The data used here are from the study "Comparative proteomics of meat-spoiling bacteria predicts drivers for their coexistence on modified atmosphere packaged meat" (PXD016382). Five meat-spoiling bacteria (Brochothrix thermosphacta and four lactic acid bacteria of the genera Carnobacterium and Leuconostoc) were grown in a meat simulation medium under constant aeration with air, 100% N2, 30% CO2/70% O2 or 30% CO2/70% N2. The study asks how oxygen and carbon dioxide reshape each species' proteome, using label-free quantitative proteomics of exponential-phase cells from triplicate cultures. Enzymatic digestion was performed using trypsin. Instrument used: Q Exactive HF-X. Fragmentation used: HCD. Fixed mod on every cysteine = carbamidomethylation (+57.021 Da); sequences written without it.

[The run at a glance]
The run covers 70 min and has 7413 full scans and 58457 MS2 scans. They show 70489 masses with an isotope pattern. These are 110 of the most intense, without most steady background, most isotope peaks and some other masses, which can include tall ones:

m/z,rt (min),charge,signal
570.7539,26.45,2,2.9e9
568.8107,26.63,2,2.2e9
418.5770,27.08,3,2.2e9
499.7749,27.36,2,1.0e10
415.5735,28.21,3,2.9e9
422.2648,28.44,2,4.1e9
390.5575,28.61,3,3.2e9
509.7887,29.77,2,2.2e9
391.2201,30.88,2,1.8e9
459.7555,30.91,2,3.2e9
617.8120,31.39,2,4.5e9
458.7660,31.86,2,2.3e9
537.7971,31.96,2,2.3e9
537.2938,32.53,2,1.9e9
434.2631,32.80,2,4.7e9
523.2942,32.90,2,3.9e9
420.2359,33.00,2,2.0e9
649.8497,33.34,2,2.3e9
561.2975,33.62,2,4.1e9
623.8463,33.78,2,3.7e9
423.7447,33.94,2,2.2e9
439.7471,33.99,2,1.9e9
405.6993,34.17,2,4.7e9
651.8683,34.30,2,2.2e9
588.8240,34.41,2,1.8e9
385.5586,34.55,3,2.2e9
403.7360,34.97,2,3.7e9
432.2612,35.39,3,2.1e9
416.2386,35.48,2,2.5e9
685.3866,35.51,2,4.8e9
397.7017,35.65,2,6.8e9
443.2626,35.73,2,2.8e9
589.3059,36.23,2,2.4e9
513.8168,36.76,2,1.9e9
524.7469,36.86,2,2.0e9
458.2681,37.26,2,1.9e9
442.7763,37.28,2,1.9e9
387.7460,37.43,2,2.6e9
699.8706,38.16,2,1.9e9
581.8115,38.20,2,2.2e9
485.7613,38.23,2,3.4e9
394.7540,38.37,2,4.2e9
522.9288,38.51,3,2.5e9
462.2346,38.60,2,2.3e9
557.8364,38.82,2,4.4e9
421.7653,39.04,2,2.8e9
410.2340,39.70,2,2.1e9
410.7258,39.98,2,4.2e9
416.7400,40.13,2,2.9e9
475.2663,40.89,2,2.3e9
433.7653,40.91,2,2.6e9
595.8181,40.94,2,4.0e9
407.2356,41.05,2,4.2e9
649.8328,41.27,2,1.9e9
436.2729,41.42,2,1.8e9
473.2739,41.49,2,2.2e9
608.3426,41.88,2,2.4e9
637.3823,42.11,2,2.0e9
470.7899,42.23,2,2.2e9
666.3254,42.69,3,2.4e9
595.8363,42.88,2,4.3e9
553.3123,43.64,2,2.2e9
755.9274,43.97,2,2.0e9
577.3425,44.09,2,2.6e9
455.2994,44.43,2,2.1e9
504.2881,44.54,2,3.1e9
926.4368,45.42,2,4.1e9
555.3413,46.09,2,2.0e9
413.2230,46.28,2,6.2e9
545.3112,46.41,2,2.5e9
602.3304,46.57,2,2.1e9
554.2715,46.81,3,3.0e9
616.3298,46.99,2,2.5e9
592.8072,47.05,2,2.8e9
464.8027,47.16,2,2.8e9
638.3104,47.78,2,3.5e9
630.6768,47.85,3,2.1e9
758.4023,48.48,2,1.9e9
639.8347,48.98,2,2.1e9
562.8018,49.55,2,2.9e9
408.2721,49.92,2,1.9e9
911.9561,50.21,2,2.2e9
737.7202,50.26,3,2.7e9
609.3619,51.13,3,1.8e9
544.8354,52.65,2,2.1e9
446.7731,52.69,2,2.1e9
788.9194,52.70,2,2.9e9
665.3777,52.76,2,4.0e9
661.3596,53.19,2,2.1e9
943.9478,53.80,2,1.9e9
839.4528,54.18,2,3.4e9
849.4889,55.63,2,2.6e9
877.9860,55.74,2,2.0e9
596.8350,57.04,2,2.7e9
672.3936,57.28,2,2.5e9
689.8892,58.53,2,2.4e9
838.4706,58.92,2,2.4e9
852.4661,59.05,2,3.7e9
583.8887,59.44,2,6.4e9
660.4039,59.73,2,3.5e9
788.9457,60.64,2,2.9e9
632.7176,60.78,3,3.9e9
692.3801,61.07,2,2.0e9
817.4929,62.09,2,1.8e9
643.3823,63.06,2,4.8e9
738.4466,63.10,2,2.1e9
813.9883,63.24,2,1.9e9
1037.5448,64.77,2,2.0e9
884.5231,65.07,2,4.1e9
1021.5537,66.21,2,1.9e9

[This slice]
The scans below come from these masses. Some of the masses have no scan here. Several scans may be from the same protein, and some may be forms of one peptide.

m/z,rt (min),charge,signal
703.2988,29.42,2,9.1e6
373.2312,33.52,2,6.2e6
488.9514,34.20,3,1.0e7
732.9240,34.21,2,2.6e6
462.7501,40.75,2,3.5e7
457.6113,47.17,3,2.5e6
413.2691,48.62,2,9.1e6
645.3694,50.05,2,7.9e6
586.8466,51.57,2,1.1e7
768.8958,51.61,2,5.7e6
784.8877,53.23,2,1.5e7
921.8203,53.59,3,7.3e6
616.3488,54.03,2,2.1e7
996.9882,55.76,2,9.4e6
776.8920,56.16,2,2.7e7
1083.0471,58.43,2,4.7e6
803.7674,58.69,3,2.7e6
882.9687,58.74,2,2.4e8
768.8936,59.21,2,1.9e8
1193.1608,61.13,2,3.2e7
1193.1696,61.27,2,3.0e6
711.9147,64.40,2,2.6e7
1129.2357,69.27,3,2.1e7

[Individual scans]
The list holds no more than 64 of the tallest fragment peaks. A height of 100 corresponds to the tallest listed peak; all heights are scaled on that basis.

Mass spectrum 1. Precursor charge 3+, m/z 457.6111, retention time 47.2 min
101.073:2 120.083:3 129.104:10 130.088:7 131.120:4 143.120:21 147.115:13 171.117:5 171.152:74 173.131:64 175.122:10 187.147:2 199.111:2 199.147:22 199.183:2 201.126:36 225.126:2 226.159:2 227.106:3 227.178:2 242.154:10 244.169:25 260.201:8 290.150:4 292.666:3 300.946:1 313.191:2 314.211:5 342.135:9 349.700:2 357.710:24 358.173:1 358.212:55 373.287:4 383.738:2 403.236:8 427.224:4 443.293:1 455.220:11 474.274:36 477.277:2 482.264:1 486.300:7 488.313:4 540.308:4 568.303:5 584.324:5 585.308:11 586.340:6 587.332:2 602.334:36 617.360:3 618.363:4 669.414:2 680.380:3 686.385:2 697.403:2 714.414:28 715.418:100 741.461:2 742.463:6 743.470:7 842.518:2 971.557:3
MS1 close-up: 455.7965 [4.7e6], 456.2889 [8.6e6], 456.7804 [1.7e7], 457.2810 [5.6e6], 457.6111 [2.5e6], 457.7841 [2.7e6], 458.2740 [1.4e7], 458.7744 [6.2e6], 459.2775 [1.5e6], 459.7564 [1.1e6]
What each peak is: 129.104 -> y(1)-H2O, 130.088 -> y(1)-NH3, 147.115 -> y(1), 171.152 -> a(2), 199.147 -> b(2), 260.201 -> y(2), 477.277 -> y(8)-H2O(2+), 486.300 -> y(4), 586.340 -> y(10)(2+), 842.518 -> y(7), 971.557 -> y(8)
Best candidate: VVSIEDKIPELK isolated at M+1
Estimated confidence: 0.75
Lower-ranked matches: none
Source protein: Cell division protein DivIB (divIB, A0A1D2KPT4), if the peptide is right

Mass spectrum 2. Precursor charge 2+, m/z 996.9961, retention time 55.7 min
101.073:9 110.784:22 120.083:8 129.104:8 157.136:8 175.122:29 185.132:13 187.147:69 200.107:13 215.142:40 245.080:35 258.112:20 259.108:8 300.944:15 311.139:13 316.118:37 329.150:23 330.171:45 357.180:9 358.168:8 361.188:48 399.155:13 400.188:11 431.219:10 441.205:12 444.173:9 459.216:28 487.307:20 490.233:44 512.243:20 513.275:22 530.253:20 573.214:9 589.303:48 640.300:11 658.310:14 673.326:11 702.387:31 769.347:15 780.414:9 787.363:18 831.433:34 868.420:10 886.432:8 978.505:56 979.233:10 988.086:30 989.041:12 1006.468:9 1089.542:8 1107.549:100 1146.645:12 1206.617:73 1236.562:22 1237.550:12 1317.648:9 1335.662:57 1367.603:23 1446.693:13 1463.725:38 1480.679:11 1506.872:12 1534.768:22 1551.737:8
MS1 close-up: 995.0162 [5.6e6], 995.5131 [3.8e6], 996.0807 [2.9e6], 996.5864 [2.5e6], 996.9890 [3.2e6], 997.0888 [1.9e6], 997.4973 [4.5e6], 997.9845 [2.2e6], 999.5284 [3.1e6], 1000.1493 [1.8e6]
What each peak is: 101.073 -> Imm-Q, 120.083 -> Imm-F, 175.122 -> y(1), 187.147 -> a(2), 200.107 -> int AQ, 215.142 -> b(2), 245.080 -> int DE, 258.112 -> int QE, 311.139 -> int EAQ-H2O, 316.118 -> int DEA, 329.150 -> int EAQ, 330.171 -> b(3), 357.180 -> int QEV, 358.168 -> int LDE, 361.188 -> y(3), 431.219 -> a(4), 441.205 -> b(4)-H2O, 459.216 -> b(4), 490.233 -> y(4), 512.243 -> b(5)-H2O, 530.253 -> b(5), 589.303 -> y(5), 640.300 -> b(6)-H2O, 658.310 -> b(6), 702.387 -> y(6), 769.347 -> b(7)-H2O, 787.363 -> b(7), 831.433 -> y(7), 868.420 -> b(8)-H2O, 886.432 -> b(8), 978.505 -> y(8), 1089.542 -> y(9)-H2O, 1107.549 -> y(9), 1206.617 -> y(10), 1317.648 -> y(11)-H2O, 1335.662 -> y(11), 1446.693 -> y(12)-NH3, 1463.725 -> y(12), 1534.768 -> y(13)
Best candidate: TLDEAQEVEFEIVEGER
Estimated confidence: 0.90
Lower-ranked matches: none
Source protein: Cold-shock protein (cspD, A0A1D2KZ16)

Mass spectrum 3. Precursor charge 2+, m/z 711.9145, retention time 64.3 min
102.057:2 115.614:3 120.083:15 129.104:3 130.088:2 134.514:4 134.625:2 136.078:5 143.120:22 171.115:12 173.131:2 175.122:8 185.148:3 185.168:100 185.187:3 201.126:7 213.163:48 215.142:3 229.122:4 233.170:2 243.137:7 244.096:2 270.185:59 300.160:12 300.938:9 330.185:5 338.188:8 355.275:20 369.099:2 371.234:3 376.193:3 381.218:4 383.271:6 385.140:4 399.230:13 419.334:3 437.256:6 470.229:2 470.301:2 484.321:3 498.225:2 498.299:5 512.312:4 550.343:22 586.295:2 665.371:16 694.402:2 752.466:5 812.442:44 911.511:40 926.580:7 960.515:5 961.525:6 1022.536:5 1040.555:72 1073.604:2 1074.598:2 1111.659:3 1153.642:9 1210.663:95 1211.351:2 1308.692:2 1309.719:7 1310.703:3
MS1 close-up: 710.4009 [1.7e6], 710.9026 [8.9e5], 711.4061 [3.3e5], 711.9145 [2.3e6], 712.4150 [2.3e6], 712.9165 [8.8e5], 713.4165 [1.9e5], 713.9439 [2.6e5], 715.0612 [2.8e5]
What each peak is: 102.057 -> Imm-E, 120.083 -> Imm-F, 136.078 -> Imm-Y, 143.120 -> int GI-CO, 171.115 -> int GI, 175.122 -> y(1), 185.168 -> a(2), 201.126 -> int EV-CO, 213.163 -> b(2), 215.142 -> int IE-CO, 229.122 -> int EV, 243.137 -> int IE, 270.185 -> b(3), 300.160 -> int GIE, 338.188 -> y(2), 355.275 -> a(4), 376.193 -> int EVF, 383.271 -> b(4), 399.230 -> int VGIE, 437.256 -> y(3), 484.321 -> a(5), 512.312 -> b(5), 550.343 -> y(4), 665.371 -> y(5), 812.442 -> y(6), 911.511 -> y(7), 1022.536 -> y(8)-H2O, 1040.555 -> y(8), 1153.642 -> y(9), 1210.663 -> y(10)
Best candidate: IVGIEVFDLVYR
Estimated confidence: 0.99
Lower-ranked matches: none
Source protein: DUF2283 domain-containing protein (BTBSAS_180045, A0A1D2KW57)

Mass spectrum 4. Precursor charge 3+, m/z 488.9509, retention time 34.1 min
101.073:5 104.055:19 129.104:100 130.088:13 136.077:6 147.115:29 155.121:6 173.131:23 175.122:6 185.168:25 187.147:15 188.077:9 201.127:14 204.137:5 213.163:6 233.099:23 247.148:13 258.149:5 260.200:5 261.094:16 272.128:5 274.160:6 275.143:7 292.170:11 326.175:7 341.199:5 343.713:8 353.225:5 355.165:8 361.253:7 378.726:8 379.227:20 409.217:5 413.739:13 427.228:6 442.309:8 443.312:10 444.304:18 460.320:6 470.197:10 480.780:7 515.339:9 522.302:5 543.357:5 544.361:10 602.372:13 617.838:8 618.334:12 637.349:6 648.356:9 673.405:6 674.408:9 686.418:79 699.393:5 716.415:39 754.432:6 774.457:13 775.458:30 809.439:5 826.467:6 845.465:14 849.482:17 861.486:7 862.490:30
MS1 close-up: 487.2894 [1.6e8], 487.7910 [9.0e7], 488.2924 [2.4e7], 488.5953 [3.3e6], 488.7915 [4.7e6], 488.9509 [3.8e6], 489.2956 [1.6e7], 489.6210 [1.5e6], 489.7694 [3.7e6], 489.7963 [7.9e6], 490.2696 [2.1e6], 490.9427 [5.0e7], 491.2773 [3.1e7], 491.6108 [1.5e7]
What each peak is: 130.088 -> y(1)-NH3, 147.115 -> y(1), 185.168 -> a(2), 213.163 -> b(2), 260.200 -> y(2), 617.838 -> y(11)-H2O(2+), 618.334 -> y(11)-NH3(2+), 754.432 -> y(7)
Best candidate: VIQELQGHAQTIK
Estimated confidence: 0.90
Lower-ranked matches: none
Source protein: Siphovirus Gp157 family protein (CNY62_02580, A0A291BW84)

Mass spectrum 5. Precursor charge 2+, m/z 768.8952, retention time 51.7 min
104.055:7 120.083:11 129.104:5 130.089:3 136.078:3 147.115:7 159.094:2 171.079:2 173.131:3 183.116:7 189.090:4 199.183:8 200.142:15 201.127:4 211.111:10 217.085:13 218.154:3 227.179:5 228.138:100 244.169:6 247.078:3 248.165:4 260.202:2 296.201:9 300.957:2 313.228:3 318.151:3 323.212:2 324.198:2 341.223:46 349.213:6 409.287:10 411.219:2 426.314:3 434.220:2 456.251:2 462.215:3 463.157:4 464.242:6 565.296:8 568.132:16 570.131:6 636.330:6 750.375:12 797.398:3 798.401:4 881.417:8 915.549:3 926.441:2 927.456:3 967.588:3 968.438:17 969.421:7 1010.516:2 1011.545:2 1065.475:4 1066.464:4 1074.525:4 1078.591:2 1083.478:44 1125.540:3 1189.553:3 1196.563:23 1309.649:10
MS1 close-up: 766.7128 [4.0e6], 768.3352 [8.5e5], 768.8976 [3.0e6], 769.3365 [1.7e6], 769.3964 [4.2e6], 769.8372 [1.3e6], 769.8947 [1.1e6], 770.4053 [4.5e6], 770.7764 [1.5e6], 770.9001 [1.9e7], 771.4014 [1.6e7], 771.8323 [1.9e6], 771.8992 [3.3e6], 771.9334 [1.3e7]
What each peak is: 104.055 -> Imm-M, 129.104 -> y(1)-H2O, 130.089 -> y(1)-NH3, 147.115 -> y(1), 189.090 -> int TD-CO, 199.183 -> int LL-CO, 200.142 -> a(2), 211.111 -> b(2)-NH3, 217.085 -> int TD, 227.179 -> int LL, 228.138 -> b(2), 248.165 -> y(2), 313.228 -> a(3), 323.212 -> b(3)-H2O, 324.198 -> b(3)-NH3, 341.223 -> b(3), 349.213 -> y(3), 456.251 -> int NLLD, 464.242 -> y(4), 565.296 -> y(5), 636.330 -> y(6), 750.375 -> y(7), 881.417 -> y(8), 1065.475 -> y(10)-H2O, 1083.478 -> y(10), 1196.563 -> y(11), 1309.649 -> y(12)
Best candidate: LNLLDSMNATDTTK
Estimated confidence: 0.99
Lower-ranked matches: none
Source protein: Siphovirus Gp157 family protein (CNY62_02580, A0A291BW84)

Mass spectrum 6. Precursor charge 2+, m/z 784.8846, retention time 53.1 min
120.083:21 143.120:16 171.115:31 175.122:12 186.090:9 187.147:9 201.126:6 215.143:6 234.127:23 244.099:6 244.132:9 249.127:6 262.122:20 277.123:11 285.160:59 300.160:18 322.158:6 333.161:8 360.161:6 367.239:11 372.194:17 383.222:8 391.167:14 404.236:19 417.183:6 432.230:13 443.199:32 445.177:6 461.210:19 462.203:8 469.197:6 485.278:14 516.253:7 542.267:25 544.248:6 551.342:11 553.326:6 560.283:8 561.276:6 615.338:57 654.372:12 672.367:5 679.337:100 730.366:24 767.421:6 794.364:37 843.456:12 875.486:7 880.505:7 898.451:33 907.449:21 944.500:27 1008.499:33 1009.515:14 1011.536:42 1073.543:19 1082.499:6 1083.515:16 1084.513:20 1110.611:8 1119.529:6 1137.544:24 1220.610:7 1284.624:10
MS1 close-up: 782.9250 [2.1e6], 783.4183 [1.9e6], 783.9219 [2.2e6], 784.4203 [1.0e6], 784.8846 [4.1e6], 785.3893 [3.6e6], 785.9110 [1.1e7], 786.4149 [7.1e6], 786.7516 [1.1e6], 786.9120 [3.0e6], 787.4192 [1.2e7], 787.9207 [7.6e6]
What each peak is: 120.083 -> Imm-F, 143.120 -> a(2), 171.115 -> b(2), 175.122 -> y(1), 285.160 -> b(3), 322.158 -> y(2), 333.161 -> int ANF, 391.167 -> int NFE, 404.236 -> a(4), 432.230 -> b(4), 462.203 -> int ANFE, 469.197 -> y(3), 544.248 -> b(5)-NH3, 561.276 -> b(5), 615.338 -> y(5)-CH4SO, 679.337 -> y(5), 730.366 -> y(6)-CH4SO, 794.364 -> y(6), 843.456 -> y(7)-CH4SO, 907.449 -> y(7), 944.500 -> y(8)-CH4SO, 1008.499 -> y(8), 1073.543 -> y(9)-CH4SO, 1119.529 -> y(9)-H2O, 1137.544 -> y(9), 1220.610 -> y(10)-CH4SO, 1284.624 -> y(10)
Best candidate: VANFETLDPLM[Oxidation]M[Oxidation]R
Estimated confidence: 0.99
Lower-ranked matches: none
Source protein: inorganic diphosphatase (CNY62_07405, A0A1D2K153)

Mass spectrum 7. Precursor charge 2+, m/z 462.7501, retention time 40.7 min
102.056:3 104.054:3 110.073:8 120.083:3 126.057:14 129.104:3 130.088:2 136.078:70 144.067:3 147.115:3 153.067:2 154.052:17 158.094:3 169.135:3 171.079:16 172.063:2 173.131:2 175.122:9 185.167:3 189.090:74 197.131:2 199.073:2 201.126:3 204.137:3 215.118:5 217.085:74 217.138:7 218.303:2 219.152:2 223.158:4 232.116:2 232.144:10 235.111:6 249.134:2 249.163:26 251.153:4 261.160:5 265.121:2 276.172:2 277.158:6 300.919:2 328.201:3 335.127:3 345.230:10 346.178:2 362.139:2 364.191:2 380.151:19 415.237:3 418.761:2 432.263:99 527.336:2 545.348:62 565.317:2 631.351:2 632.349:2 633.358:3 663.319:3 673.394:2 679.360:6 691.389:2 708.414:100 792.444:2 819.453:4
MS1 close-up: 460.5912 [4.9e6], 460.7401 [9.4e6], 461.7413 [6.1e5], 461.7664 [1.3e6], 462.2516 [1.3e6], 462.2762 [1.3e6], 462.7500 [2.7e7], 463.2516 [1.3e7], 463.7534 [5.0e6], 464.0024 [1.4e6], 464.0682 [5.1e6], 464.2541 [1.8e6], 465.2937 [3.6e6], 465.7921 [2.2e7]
What each peak is: 102.056 -> Imm-E, 136.078 -> Imm-Y, 158.094 -> y(1)-NH3, 173.131 -> int IS-CO, 175.122 -> y(1), 189.090 -> a(2), 199.073 -> b(2)-H2O, 201.126 -> int IS, 215.118 -> y(2)-NH3, 217.085 -> b(2), 232.144 -> y(2), 249.163 -> int YI-CO, 277.158 -> int YI, 328.201 -> y(3)-NH3, 345.230 -> y(3), 362.139 -> b(3)-H2O, 364.191 -> int YIS, 380.151 -> b(3), 415.237 -> y(4)-NH3, 432.263 -> y(4), 527.336 -> y(5)-H2O, 545.348 -> y(5), 691.389 -> y(6)-NH3, 708.414 -> y(6), 819.453 -> y(7)-H2O
Best candidate: SEYISLGR
Estimated confidence: 0.99
Lower-ranked matches: none
Source protein: Anti-sigma B factor RsbW (CNY62_09385, A0A1D2JZT6)

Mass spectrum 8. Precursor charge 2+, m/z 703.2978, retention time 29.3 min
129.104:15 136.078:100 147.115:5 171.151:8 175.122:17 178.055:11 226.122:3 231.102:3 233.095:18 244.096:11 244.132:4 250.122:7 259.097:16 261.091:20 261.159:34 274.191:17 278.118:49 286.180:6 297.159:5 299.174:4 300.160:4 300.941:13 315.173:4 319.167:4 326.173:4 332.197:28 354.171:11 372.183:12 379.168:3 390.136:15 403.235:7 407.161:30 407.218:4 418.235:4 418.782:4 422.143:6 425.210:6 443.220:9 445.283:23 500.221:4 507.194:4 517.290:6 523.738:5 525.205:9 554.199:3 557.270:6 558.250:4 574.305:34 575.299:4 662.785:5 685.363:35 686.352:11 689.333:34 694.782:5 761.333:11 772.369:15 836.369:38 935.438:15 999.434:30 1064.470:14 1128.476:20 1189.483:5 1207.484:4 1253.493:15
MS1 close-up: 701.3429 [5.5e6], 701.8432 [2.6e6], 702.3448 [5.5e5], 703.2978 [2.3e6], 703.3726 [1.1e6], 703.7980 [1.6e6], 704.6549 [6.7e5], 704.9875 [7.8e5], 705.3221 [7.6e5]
What each peak is: 136.078 -> Imm-Y, 175.122 -> y(1), 244.096 -> int NE, 250.122 -> a(2), 261.091 -> b(2)-NH3, 274.191 -> y(2), 278.118 -> b(2), 379.168 -> a(3), 390.136 -> b(3)-NH3, 403.235 -> y(3), 407.161 -> b(3), 500.221 -> y(8)(2+), 554.199 -> int NEYM[Oxidation], 557.270 -> y(5)-NH3, 574.305 -> y(5), 689.333 -> y(6), 694.782 -> precursor-NH3(2+), 772.369 -> y(7)-CH4SO, 836.369 -> y(7), 935.438 -> y(8)-CH4SO, 999.434 -> y(8), 1128.476 -> y(9)
Best candidate: YNEYM[Oxidation]DGNEVR
Estimated confidence: 0.99
Lower-ranked matches: none
Source protein: DUF1934 domain-containing protein (CNY62_06810, A0A291KFY6)

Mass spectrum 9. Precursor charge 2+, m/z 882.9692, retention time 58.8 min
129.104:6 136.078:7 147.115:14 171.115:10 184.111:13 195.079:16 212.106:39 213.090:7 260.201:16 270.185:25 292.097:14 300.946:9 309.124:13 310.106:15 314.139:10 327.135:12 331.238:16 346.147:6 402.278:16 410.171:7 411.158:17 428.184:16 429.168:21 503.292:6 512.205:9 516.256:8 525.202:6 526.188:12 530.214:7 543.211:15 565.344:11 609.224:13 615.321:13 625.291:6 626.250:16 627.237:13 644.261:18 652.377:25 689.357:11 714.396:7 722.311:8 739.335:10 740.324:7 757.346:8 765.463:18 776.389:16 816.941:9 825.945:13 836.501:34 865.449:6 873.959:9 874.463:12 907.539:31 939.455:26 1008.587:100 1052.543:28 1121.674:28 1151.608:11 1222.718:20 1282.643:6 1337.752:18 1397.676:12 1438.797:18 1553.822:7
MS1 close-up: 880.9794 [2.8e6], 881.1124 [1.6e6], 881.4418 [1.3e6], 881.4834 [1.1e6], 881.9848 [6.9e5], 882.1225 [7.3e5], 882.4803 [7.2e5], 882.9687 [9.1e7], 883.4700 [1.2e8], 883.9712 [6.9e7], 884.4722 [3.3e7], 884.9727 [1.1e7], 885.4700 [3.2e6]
What each peak is: 129.104 -> y(1)-H2O, 136.078 -> Imm-Y, 147.115 -> y(1), 184.111 -> a(2), 195.079 -> b(2)-NH3, 212.106 -> b(2), 213.090 -> int PD, 260.201 -> y(2), 309.124 -> b(3)-H2O, 310.106 -> b(3)-NH3, 314.139 -> int PDT, 327.135 -> b(3), 331.238 -> y(3), 402.278 -> y(4), 410.171 -> b(4)-H2O, 411.158 -> b(4)-NH3, 428.184 -> b(4), 429.168 -> int PDTD, 525.202 -> b(5)-H2O, 526.188 -> b(5)-NH3, 530.214 -> int PDTDT, 543.211 -> b(5), 565.344 -> y(5), 626.250 -> b(6)-H2O, 627.237 -> b(6)-NH3, 644.261 -> b(6), 652.377 -> y(6), 739.335 -> b(7)-H2O, 740.324 -> b(7)-NH3, 757.346 -> b(7), 765.463 -> y(7), 816.941 -> y(16)-H2O(2+), 825.945 -> y(16)(2+), 836.501 -> y(8), 873.959 -> precursor-H2O(2+), 874.463 -> precursor-H2O(2+) M+1, 907.539 -> y(9), 1008.587 -> y(10), 1121.674 -> y(11), 1222.718 -> y(12), 1337.752 -> y(13), 1438.797 -> y(14), 1553.822 -> y(15)
Best candidate: NPDTDTITAALSYAALK
Estimated confidence: 0.99
Lower-ranked matches: none
Source protein: inorganic diphosphatase (CNY62_07405, A0A1D2K153)
Another precursor seems to contribute: GLVVDMVIYSGEGADIK/2 at m/z 883.47, with 171.115 -> b(2), 270.185 -> b(3), 503.292 -> y(5), 689.357 -> y(7), 714.396 -> b(7), 776.389 -> y(8), 939.455 -> y(9), 1052.543 -> y(10), 1151.608 -> y(11), 1397.676 -> y(13)

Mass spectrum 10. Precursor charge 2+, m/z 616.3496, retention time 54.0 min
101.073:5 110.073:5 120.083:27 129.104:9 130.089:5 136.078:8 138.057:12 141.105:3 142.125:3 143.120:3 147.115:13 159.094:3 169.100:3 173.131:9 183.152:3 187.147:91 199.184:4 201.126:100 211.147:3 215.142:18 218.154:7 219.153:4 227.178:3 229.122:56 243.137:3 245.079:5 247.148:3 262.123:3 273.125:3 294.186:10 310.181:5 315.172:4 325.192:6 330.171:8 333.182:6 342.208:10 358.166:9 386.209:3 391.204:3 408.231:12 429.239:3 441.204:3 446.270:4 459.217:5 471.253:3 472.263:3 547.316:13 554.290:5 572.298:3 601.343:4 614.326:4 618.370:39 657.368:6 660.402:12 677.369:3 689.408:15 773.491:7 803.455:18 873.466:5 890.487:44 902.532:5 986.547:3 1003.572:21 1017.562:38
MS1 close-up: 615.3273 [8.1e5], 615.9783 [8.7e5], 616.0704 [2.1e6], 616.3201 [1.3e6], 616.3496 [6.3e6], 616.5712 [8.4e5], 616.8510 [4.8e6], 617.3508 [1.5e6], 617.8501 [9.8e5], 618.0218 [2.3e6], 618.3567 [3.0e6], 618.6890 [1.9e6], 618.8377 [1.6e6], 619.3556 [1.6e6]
What each peak is: 129.104 -> y(1)-H2O, 130.089 -> y(1)-NH3, 147.115 -> y(1), 187.147 -> a(2), 199.184 -> int LI-CO, 201.126 -> y(2)-NH3, 215.142 -> b(2), 218.154 -> y(2), 227.178 -> int LI, 243.137 -> int EL, 245.079 -> int DE, 315.172 -> y(3)-H2O, 330.171 -> b(3), 333.182 -> y(3), 358.166 -> int IDE, 429.239 -> y(4)-NH3, 441.204 -> b(4)-H2O, 446.270 -> y(4), 459.217 -> b(4), 471.253 -> int IDEL, 547.316 -> y(5), 554.290 -> b(5)-H2O, 572.298 -> b(5), 660.402 -> y(6), 773.491 -> y(7), 902.532 -> y(8), 1017.562 -> y(9)
Best candidate: TIDELITLDAK
Estimated confidence: 0.99
Lower-ranked matches: none
Source protein: inorganic diphosphatase (CNY62_07405, A0A1D2K153)
Another precursor seems to contribute: DILSNAPINFK/2 at m/z 616.34, with 229.122 -> b(2), 294.186 -> y(2), 342.208 -> b(3), 408.231 -> y(3), 614.326 -> b(6), 618.370 -> y(5), 689.408 -> y(6), 803.455 -> y(7), 890.487 -> y(8), 1003.572 -> y(9)

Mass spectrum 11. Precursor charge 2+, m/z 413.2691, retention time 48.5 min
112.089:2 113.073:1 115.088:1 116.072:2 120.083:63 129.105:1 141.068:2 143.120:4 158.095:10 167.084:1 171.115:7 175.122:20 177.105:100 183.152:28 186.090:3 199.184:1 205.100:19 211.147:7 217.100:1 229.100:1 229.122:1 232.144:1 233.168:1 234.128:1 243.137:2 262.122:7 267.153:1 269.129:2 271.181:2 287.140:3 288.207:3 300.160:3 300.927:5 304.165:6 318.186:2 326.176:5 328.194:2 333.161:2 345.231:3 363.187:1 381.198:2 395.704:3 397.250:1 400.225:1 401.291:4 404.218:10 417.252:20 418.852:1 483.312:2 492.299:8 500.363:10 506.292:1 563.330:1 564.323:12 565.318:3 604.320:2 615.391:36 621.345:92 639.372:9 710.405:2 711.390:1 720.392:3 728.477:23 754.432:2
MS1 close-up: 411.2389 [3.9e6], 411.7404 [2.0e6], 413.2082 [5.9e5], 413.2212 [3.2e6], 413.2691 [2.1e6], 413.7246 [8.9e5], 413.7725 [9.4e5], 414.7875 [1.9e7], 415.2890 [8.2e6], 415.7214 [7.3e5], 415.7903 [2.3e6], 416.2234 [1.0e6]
What each peak is: 112.089 -> Imm-R-NH3, 158.095 -> y(1)-NH3, 175.122 -> y(1), 183.152 -> a(2), 211.147 -> b(2), 271.181 -> y(2)-NH3, 288.207 -> y(2), 326.176 -> b(3), 328.194 -> int LDV, 401.291 -> y(3), 500.363 -> y(4), 615.391 -> y(5), 728.477 -> y(6)
Best candidate: PLDVLIR
Estimated confidence: 0.99
Lower-ranked matches: none
Source protein: inorganic diphosphatase (CNY62_07405, A0A1D2K153)

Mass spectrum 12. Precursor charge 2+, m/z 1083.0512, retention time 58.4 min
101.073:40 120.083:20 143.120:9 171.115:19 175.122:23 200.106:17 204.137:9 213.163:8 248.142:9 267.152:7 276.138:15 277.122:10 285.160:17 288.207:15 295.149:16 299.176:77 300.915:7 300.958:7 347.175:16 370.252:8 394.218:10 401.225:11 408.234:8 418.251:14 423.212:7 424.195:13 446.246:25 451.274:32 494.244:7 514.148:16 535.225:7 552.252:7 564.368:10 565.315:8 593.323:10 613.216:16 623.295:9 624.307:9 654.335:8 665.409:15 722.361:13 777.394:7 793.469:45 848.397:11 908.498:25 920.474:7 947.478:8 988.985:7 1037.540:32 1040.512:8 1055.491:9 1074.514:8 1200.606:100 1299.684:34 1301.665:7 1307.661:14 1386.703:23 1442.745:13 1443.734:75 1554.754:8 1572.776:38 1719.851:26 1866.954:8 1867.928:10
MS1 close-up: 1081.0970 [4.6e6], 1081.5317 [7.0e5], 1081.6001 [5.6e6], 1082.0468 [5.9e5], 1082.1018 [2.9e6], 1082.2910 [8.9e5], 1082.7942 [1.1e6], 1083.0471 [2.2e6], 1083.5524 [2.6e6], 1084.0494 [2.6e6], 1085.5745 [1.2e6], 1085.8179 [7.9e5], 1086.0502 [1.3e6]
What each peak is: 101.073 -> Imm-Q, 120.083 -> Imm-F, 143.120 -> a(2), 171.115 -> b(2), 175.122 -> y(1), 200.106 -> int AQ, 248.142 -> int QF-CO, 267.152 -> int FF-CO, 276.138 -> int QF, 277.122 -> int FE, 288.207 -> y(2), 295.149 -> int FF, 299.176 -> b(3), 347.175 -> int AQF, 418.251 -> a(4), 423.212 -> int QFF, 424.195 -> int FFE, 446.246 -> b(4), 451.274 -> y(3), 494.244 -> int AQFF, 552.252 -> int QFFE, 593.323 -> b(5), 665.409 -> y(5), 722.361 -> b(6), 793.469 -> y(7), 908.498 -> y(8), 947.478 -> b(9)-H2O, 988.985 -> y(17)-H2O(2+), 1037.540 -> y(9), 1200.606 -> y(10), 1299.684 -> y(11), 1386.703 -> y(12), 1443.734 -> y(13), 1554.754 -> y(14)-H2O, 1572.776 -> y(14), 1719.851 -> y(15)
Best candidate: VAQFFEGSVYEDGATLYLR
Estimated confidence: 0.99
Lower-ranked matches: none
Source protein: DUF1934 domain-containing protein (CNY62_06810, A0A291KFY6)

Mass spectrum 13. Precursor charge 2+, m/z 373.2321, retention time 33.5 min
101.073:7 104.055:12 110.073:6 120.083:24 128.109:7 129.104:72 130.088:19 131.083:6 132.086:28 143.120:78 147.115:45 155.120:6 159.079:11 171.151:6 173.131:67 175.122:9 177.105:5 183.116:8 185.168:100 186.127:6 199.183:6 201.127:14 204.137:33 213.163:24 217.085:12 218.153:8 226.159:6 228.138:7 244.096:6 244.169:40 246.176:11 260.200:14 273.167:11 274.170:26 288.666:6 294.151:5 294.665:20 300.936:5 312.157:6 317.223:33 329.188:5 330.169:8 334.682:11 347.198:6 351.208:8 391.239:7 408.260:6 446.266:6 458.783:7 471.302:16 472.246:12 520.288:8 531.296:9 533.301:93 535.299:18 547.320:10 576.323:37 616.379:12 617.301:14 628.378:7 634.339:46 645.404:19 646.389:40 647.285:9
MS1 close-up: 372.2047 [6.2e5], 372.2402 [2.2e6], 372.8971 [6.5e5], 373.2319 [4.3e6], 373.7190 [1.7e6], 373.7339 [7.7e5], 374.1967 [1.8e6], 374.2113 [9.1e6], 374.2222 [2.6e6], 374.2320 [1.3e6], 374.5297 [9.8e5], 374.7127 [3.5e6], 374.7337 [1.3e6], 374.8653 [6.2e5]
What each peak is: 129.104 -> y(1)-H2O, 130.088 -> y(1)-NH3, 147.115 -> y(1), 185.168 -> a(2), 186.127 -> y(2)-H2O, 204.137 -> y(2), 213.163 -> b(2), 317.223 -> y(3), 330.169 -> int LSE, 446.266 -> y(4), 533.301 -> y(5), 628.378 -> y(6)-H2O, 646.389 -> y(6)
Best candidate: VLSELGK
Estimated confidence: 0.95
Lower-ranked matches: none
Source protein: Cell division protein DivIB (divIB, A0A1D2KPT4)

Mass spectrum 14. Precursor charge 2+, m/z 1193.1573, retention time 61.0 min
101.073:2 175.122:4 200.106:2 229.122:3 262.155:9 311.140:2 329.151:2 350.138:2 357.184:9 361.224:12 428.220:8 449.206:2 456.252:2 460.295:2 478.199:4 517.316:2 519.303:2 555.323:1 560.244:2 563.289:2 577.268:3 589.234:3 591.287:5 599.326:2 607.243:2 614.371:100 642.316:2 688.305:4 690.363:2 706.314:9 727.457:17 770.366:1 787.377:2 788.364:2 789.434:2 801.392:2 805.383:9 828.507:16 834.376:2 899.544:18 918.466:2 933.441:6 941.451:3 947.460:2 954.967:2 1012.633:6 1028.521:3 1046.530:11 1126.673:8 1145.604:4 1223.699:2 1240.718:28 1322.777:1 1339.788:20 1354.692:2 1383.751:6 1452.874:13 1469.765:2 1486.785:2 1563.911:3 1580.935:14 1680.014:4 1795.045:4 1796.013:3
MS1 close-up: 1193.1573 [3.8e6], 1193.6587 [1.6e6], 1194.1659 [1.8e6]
What each peak is: 101.073 -> Imm-Q, 175.122 -> y(1), 200.106 -> int QA, 229.122 -> b(2), 262.155 -> y(2), 311.140 -> int EQA-H2O, 329.151 -> int EQA, 350.138 -> int AYD, 357.184 -> b(3), 361.224 -> y(3), 428.220 -> b(4), 449.206 -> int AYDV, 456.252 -> int DVQL, 460.295 -> y(4), 478.199 -> int QAYD, 517.316 -> y(5), 555.323 -> y(11)-NH3(2+), 563.289 -> a(5), 591.287 -> b(5), 614.371 -> y(6), 688.305 -> b(6)-H2O, 706.314 -> b(6), 727.457 -> y(7), 787.377 -> b(7)-H2O, 788.364 -> b(7)-NH3, 805.383 -> b(7), 828.507 -> y(8), 899.544 -> y(9), 933.441 -> b(8), 1012.633 -> y(10), 1028.521 -> b(9)-H2O, 1046.530 -> b(9), 1126.673 -> y(11), 1145.604 -> b(10), 1223.699 -> y(12)-NH3, 1240.718 -> y(12), 1339.788 -> y(13), 1452.874 -> y(14), 1486.785 -> b(13), 1563.911 -> y(15)-NH3, 1580.935 -> y(15), 1680.014 -> y(16), 1795.045 -> y(17)
Best candidate: VEQAYDVQLVNNLATLPGVVSR
Estimated confidence: 0.99
Lower-ranked matches: none
Source protein: inorganic diphosphatase (CNY62_07405, A0A1D2K153)

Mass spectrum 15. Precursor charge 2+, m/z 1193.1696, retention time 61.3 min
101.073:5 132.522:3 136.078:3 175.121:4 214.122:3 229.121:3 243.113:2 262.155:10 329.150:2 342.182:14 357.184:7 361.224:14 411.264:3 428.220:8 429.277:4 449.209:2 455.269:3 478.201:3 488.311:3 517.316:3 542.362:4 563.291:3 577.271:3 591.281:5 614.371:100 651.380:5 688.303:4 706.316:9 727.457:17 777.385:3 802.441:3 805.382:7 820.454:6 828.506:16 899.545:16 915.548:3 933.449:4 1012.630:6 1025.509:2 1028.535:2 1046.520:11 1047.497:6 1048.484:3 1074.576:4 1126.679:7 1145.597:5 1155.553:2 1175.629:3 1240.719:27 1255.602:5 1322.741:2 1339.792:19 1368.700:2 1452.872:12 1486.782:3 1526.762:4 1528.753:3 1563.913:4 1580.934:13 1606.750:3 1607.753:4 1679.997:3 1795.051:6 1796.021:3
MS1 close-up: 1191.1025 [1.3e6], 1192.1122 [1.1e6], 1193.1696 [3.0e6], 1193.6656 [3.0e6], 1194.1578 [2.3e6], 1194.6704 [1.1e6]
The same precursor as scan 14 and at about the same time. The peaks in common include scan 14's y(10), y(11), y(12), y(13), y(14), y(15), y(16) and y(17).
What each peak is: 101.073 -> Imm-Q, 136.078 -> Imm-Y, 175.121 -> y(1), 214.122 -> int VN, 229.121 -> b(2), 262.155 -> y(2), 329.150 -> int EQA, 342.182 -> int NNL, 357.184 -> b(3), 361.224 -> y(3), 428.220 -> b(4), 449.209 -> int AYDV, 455.269 -> int QLVN, 478.201 -> int QAYD, 517.316 -> y(5), 563.291 -> a(5), 591.281 -> b(5), 614.371 -> y(6), 688.303 -> b(6)-H2O, 706.316 -> b(6), 727.457 -> y(7), 777.385 -> a(7), 805.382 -> b(7), 828.506 -> y(8), 899.545 -> y(9), 933.449 -> b(8), 1012.630 -> y(10), 1046.520 -> b(9), 1126.679 -> y(11), 1145.597 -> b(10), 1240.719 -> y(12), 1339.792 -> y(13), 1452.872 -> y(14), 1486.782 -> b(13), 1563.913 -> y(15)-NH3, 1580.934 -> y(15), 1679.997 -> y(16), 1795.051 -> y(17)
Best candidate: VEQAYDVQLVNNLATLPGVVSR
Estimated confidence: 0.90
Lower-ranked matches: none
Source protein: inorganic diphosphatase (CNY62_07405, A0A1D2K153)

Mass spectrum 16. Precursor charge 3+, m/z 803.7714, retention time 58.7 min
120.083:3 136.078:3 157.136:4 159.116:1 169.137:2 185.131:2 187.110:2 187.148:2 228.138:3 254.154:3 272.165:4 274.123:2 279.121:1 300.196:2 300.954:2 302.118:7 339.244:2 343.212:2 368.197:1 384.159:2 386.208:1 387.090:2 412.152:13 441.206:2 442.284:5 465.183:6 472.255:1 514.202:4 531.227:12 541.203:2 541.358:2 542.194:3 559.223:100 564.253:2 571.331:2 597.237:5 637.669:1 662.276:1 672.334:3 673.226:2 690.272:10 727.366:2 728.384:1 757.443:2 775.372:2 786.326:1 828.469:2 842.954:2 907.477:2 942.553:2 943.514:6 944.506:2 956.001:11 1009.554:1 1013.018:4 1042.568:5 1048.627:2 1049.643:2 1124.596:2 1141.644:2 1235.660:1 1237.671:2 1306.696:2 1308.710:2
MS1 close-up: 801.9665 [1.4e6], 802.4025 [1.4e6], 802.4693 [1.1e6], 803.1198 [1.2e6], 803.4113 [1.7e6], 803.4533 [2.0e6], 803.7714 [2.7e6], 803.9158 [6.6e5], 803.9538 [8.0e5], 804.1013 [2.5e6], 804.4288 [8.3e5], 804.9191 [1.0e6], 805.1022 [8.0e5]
What each peak is: 120.083 -> Imm-F, 136.078 -> Imm-Y, 254.154 -> b(3)-H2O, 272.165 -> b(3), 343.212 -> y(3), 472.255 -> y(4), 571.331 -> y(5), 728.384 -> y(12)(2+), 828.469 -> y(7)-H2O, 842.954 -> y(14)(2+), 907.477 -> y(15)(2+), 956.001 -> y(16)(2+), 1009.554 -> y(8), 1013.018 -> y(17)(2+), 1124.596 -> y(9), 1237.671 -> y(10), 1308.710 -> y(11)
Best candidate: LGTINPETQFALDYFKVEAPR
Estimated confidence: 0.90
Lower-ranked matches: none
Source protein: inorganic diphosphatase (CNY62_07405, A0A1D2K153)
Another precursor seems to contribute: DWYVVDATDVPLGR/2 at m/z 803.42, with 302.118 -> b(2), 442.284 -> y(4), 465.183 -> b(3), 564.253 -> b(4), 1042.568 -> y(10)

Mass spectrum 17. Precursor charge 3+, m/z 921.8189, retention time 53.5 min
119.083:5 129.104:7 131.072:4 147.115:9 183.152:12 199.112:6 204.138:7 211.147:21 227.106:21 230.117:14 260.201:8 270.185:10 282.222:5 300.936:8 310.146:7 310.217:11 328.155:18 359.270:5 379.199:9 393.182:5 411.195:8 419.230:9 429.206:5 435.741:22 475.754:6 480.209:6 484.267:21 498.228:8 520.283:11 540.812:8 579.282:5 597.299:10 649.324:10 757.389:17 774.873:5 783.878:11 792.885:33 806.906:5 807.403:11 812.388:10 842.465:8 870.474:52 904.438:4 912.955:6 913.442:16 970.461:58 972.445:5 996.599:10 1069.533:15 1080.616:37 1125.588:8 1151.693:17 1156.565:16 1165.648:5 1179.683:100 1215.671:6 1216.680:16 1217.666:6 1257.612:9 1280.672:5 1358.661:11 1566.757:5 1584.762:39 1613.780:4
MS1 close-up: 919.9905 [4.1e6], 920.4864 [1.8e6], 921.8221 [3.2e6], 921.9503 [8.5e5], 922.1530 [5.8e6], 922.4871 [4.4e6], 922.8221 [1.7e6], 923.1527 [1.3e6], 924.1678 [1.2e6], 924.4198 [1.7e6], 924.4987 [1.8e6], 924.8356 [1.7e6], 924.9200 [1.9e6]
What each peak is: 129.104 -> y(1)-H2O, 147.115 -> y(1), 183.152 -> int LP-CO, 199.112 -> int PE-CO, 204.138 -> y(2), 211.147 -> int LP, 227.106 -> int PE, 310.146 -> int PET-H2O, 310.217 -> int PLV, 328.155 -> int PET, 379.199 -> b(7)(2+), 419.230 -> y(4), 429.206 -> int PETT, 435.741 -> b(8)(2+), 475.754 -> b(9)-NH3(2+), 484.267 -> b(9)(2+), 520.283 -> y(5), 540.812 -> b(10)(2+), 649.324 -> y(6), 757.389 -> b(7), 783.878 -> y(15)-H2O(2+), 792.885 -> y(15)(2+), 812.388 -> y(7), 870.474 -> b(8), 913.442 -> y(8), 970.461 -> y(9), 1069.533 -> y(10), 1080.616 -> b(10), 1151.693 -> a(11), 1156.565 -> y(11), 1179.683 -> b(11), 1257.612 -> y(12), 1358.661 -> y(13), 1566.757 -> y(15)-H2O, 1584.762 -> y(15)
Best candidate: RGAINMNLPLVPETTSVGTYETSQGK
Estimated confidence: 0.99
Lower-ranked matches: none
Source protein: DUF1934 domain-containing protein (CNY62_06810, A0A291KFY6)

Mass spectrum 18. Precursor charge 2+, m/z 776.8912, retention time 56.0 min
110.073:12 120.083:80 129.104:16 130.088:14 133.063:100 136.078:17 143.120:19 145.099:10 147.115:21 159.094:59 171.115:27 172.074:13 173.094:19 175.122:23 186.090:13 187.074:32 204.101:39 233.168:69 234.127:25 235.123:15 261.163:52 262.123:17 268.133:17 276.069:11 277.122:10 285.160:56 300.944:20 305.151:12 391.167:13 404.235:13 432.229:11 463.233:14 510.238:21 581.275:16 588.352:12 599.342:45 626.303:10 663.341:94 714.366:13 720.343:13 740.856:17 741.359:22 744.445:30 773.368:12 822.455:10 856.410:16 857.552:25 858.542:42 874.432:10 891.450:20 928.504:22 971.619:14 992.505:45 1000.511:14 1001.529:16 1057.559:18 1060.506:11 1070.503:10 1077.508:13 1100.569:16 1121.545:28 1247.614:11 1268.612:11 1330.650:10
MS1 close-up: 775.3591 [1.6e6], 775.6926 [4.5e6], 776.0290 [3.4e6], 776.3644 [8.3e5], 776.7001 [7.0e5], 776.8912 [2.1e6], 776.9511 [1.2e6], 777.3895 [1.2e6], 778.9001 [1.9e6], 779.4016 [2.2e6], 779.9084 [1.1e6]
Compared with scan 6, the neutral mass is about 15.99 Da lighter. Shared peaks include that scan's b(2), b(3), b(4) and y(1). Moved by the same mass: that scan's y(5) to 663.341, y(7) to 891.450, y(8) to 992.505, y(9) to 1121.545, y(10) to 1268.612.
What each peak is: 120.083 -> Imm-F, 143.120 -> a(2), 171.115 -> b(2), 175.122 -> y(1), 268.133 -> b(3)-NH3, 285.160 -> b(3), 391.167 -> int NFE, 404.235 -> a(4), 432.229 -> b(4), 599.342 -> y(5)-CH4SO, 626.303 -> y(10)-NH3(2+), 663.341 -> y(5), 714.366 -> y(6)-CH4SO, 874.432 -> y(7)-NH3, 891.450 -> y(7), 928.504 -> y(8)-CH4SO, 992.505 -> y(8), 1100.569 -> b(10), 1121.545 -> y(9), 1247.614 -> b(11), 1268.612 -> y(10)
Best candidate: VANFETLDPLM[Oxidation]MR
Estimated confidence: 0.65
Lower-ranked matches: VANFETLDPLMM[Oxidation]R (prob. 0.35)
Source protein: inorganic diphosphatase (CNY62_07405, A0A1D2K153)

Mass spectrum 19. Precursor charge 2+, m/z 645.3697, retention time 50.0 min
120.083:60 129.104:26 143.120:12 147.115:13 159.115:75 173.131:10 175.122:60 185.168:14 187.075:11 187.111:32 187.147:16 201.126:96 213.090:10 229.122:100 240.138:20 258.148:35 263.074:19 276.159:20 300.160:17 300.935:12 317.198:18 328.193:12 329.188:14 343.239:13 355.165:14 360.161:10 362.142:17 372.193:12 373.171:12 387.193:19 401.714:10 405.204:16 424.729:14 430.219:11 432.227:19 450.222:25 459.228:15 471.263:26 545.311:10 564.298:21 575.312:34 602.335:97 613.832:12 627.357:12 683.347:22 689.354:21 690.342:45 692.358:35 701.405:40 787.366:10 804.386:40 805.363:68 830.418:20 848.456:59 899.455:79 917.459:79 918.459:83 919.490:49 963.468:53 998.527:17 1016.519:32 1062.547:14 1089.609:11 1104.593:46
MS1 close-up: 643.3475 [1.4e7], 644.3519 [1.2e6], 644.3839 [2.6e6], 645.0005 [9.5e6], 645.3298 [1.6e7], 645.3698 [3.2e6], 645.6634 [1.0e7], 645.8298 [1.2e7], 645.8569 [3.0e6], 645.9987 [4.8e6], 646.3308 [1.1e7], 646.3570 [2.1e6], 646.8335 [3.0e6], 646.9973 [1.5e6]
What each peak is: 120.083 -> Imm-F, 129.104 -> y(1)-H2O, 147.115 -> y(1), 173.131 -> a(2), 201.126 -> b(2), 240.138 -> b(3)-H2O, 258.148 -> b(3), 424.729 -> y(7)(2+), 545.311 -> y(10)(2+), 848.456 -> y(7), 919.490 -> y(8), 1089.609 -> y(10)
Best candidate: LSGIAPQESIFK
Estimated confidence: 0.75
Lower-ranked matches: none
Source protein: Cell division protein DivIB (divIB, A0A1D2KPT4), if the peptide is right
Another precursor seems to contribute: VGDKAPDFSVLDNGLEEK/3 at m/z 645.00, with 276.159 -> y(2), 405.204 -> y(3), 471.263 -> b(5), 575.312 -> y(5), 683.347 -> b(7), 689.354 -> y(6), 804.386 -> y(7), 830.418 -> b(8), 1016.519 -> b(10)

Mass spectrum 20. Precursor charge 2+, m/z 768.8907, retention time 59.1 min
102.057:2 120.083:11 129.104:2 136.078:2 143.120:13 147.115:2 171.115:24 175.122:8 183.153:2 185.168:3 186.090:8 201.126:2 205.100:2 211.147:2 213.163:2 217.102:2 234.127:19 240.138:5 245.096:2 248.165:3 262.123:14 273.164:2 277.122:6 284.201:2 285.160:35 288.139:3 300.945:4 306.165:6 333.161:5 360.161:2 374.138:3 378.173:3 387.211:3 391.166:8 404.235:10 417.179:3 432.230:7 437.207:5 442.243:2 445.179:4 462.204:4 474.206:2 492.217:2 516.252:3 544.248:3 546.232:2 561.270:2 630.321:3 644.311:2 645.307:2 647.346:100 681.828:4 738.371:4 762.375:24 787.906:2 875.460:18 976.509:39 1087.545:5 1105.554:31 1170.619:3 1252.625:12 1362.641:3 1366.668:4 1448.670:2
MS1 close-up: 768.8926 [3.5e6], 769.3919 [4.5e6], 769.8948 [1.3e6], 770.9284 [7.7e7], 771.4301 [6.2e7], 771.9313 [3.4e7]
Relative to scan 6, the neutral mass is about 31.99 Da lighter. The peaks in common include that scan's b(2), b(3), b(4), b(5) and y(1). Moved by the same mass: that scan's y(3) to 437.207, y(5) to 647.346, y(6) to 762.375, y(7) to 875.460, y(8) to 976.509.
What each peak is: 102.057 -> Imm-E, 120.083 -> Imm-F, 143.120 -> a(2), 171.115 -> b(2), 175.122 -> y(1), 183.153 -> int PL-CO, 186.090 -> int AN, 211.147 -> int PL, 234.127 -> int NF-CO, 262.123 -> int NF, 277.122 -> int FE, 285.160 -> b(3), 306.165 -> y(2), 333.161 -> int ANF, 360.161 -> int FET-H2O, 378.173 -> int FET, 391.166 -> int NFE, 404.235 -> a(4), 432.230 -> b(4), 437.207 -> y(3), 462.204 -> int ANFE, 492.217 -> int NFET, 544.248 -> b(5)-NH3, 561.270 -> b(5), 630.321 -> y(5)-NH3, 644.311 -> b(6)-H2O, 647.346 -> y(5), 762.375 -> y(6), 875.460 -> y(7), 976.509 -> y(8), 1087.545 -> y(9)-H2O, 1105.554 -> y(9), 1252.625 -> y(10), 1366.668 -> y(11)
Best candidate: VANFETLDPLMMR
Estimated confidence: 0.99
Lower-ranked matches: none
Source protein: inorganic diphosphatase (CNY62_07405, A0A1D2K153)

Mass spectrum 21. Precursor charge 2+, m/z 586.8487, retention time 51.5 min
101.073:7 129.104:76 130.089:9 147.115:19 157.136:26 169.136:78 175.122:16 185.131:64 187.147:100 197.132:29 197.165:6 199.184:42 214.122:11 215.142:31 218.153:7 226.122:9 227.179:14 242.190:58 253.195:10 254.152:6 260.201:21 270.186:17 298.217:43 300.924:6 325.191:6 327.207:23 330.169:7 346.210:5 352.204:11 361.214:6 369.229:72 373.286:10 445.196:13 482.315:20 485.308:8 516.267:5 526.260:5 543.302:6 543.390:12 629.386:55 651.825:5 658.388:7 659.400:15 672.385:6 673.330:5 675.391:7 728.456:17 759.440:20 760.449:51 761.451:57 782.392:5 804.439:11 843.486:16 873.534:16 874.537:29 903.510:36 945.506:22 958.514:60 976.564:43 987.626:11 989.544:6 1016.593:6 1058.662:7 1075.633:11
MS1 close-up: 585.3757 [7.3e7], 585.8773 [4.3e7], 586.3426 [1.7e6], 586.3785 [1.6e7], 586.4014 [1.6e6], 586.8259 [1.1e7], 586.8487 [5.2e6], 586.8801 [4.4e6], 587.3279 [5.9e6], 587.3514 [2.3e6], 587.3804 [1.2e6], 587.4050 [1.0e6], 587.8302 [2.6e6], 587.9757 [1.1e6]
What each peak is: 129.104 -> y(1)-H2O, 130.089 -> y(1)-NH3, 147.115 -> y(1), 169.136 -> a(2), 197.132 -> b(2), 242.190 -> y(2)-H2O, 254.152 -> b(3), 260.201 -> y(2), 373.286 -> y(3), 782.392 -> b(8)-H2O, 976.564 -> y(9), 1075.633 -> y(10)
Best candidate: PVGCTATIILK
Estimated confidence: 0.90
Lower-ranked matches: none
Source protein: inorganic diphosphatase (CNY62_07405, A0A1D2K153)

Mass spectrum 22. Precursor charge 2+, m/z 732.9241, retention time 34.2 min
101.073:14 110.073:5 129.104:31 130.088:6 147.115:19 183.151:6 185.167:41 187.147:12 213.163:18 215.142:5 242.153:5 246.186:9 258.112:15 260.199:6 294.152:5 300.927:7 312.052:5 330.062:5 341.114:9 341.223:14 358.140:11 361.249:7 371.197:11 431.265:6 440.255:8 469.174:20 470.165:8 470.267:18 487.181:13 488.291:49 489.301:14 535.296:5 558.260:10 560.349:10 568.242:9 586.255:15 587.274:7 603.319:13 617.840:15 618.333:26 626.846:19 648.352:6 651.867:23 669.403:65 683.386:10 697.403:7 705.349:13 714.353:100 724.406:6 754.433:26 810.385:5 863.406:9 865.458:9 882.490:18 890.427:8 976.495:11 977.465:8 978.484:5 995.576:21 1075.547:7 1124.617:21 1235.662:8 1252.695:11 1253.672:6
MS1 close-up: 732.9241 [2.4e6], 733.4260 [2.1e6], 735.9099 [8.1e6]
The same neutral mass as scan 4, in a different charge state and at about the same time. Recurring here: scan 4's b(2), y(1), y(2) and y(7).
What each peak is: 101.073 -> Imm-Q, 110.073 -> Imm-H, 129.104 -> y(1)-H2O, 130.088 -> y(1)-NH3, 147.115 -> y(1), 185.167 -> a(2), 213.163 -> b(2), 260.199 -> y(2), 341.223 -> b(3), 361.249 -> y(3), 371.197 -> int IQE, 470.267 -> b(4), 560.349 -> y(5), 603.319 -> b(11)(2+), 617.840 -> y(11)-H2O(2+), 618.333 -> y(11)-NH3(2+), 626.846 -> y(11)(2+), 683.386 -> y(12)(2+), 697.403 -> y(6), 724.406 -> precursor-NH3(2+), 754.433 -> y(7), 865.458 -> y(8)-NH3, 882.490 -> y(8), 995.576 -> y(9), 1124.617 -> y(10), 1235.662 -> y(11)-NH3, 1252.695 -> y(11)
Best candidate: VIQELQGHAQTIK
Estimated confidence: 0.99
Lower-ranked matches: none
Source protein: Siphovirus Gp157 family protein (CNY62_02580, A0A291BW84)

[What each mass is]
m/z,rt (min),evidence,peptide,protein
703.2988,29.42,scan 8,YNEYM[Oxidation]DGNEVR,DUF1934 domain-containing protein (A0A291KFY6)
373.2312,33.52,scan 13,VLSELGK,divIB
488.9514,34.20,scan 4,VIQELQGHAQTIK,Siphovirus Gp157 family protein (A0A291BW84)
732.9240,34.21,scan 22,VIQELQGHAQTIK,Siphovirus Gp157 family protein (A0A291BW84)
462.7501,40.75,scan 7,SEYISLGR,Anti-sigma B factor RsbW (A0A1D2JZT6)
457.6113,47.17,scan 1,VVSIEDKIPELK isolated at M+1 (uncertain),"divIB, if the peptide is right"
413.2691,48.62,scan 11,PLDVLIR,inorganic diphosphatase (A0A1D2K153)
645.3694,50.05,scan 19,LSGIAPQESIFK (uncertain),"divIB, if the peptide is right"
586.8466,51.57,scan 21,PVGCTATIILK,inorganic diphosphatase (A0A1D2K153)
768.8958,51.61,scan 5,LNLLDSMNATDTTK,Siphovirus Gp157 family protein (A0A291BW84)
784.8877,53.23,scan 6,VANFETLDPLM[Oxidation]M[Oxidation]R,inorganic diphosphatase (A0A1D2K153)
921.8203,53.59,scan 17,RGAINMNLPLVPETTSVGTYETSQGK,DUF1934 domain-containing protein (A0A291KFY6)
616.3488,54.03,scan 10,TIDELITLDAK,inorganic diphosphatase (A0A1D2K153)
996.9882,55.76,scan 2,TLDEAQEVEFEIVEGER,cspD
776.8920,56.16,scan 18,VANFETLDPLM[Oxidation]MR (site uncertain),inorganic diphosphatase (A0A1D2K153)
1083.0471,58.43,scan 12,VAQFFEGSVYEDGATLYLR,DUF1934 domain-containing protein (A0A291KFY6)
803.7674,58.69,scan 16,LGTINPETQFALDYFKVEAPR,inorganic diphosphatase (A0A1D2K153)
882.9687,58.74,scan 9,NPDTDTITAALSYAALK,inorganic diphosphatase (A0A1D2K153)
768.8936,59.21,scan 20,VANFETLDPLMMR,inorganic diphosphatase (A0A1D2K153)
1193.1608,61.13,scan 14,VEQAYDVQLVNNLATLPGVVSR,inorganic diphosphatase (A0A1D2K153)
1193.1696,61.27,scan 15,VEQAYDVQLVNNLATLPGVVSR,inorganic diphosphatase (A0A1D2K153)
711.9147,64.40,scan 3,IVGIEVFDLVYR,DUF2283 domain-containing protein (A0A1D2KW57)
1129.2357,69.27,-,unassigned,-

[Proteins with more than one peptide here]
- Scans 4, 5 and 22: 2 peptides of Siphovirus Gp157 family protein (CNY62_02580, A0A291BW84). These scans cover residues 47-59 and 81-94 of its 159 residues.
- Scans 6, 9, 10, 11, 14, 15, 16, 18, 20 and 21: 7 peptides of inorganic diphosphatase (CNY62_07405, A0A1D2K153). These scans cover residues 11-27, 39-59, 100-112, 115-125, 195-205, 224-230 and 274-295 of its 308 residues.
- Scans 8, 12 and 17: 3 peptides of DUF1934 domain-containing protein (CNY62_06810, A0A291KFY6). These scans cover residues 58-87 and 102-127 of its 181 residues.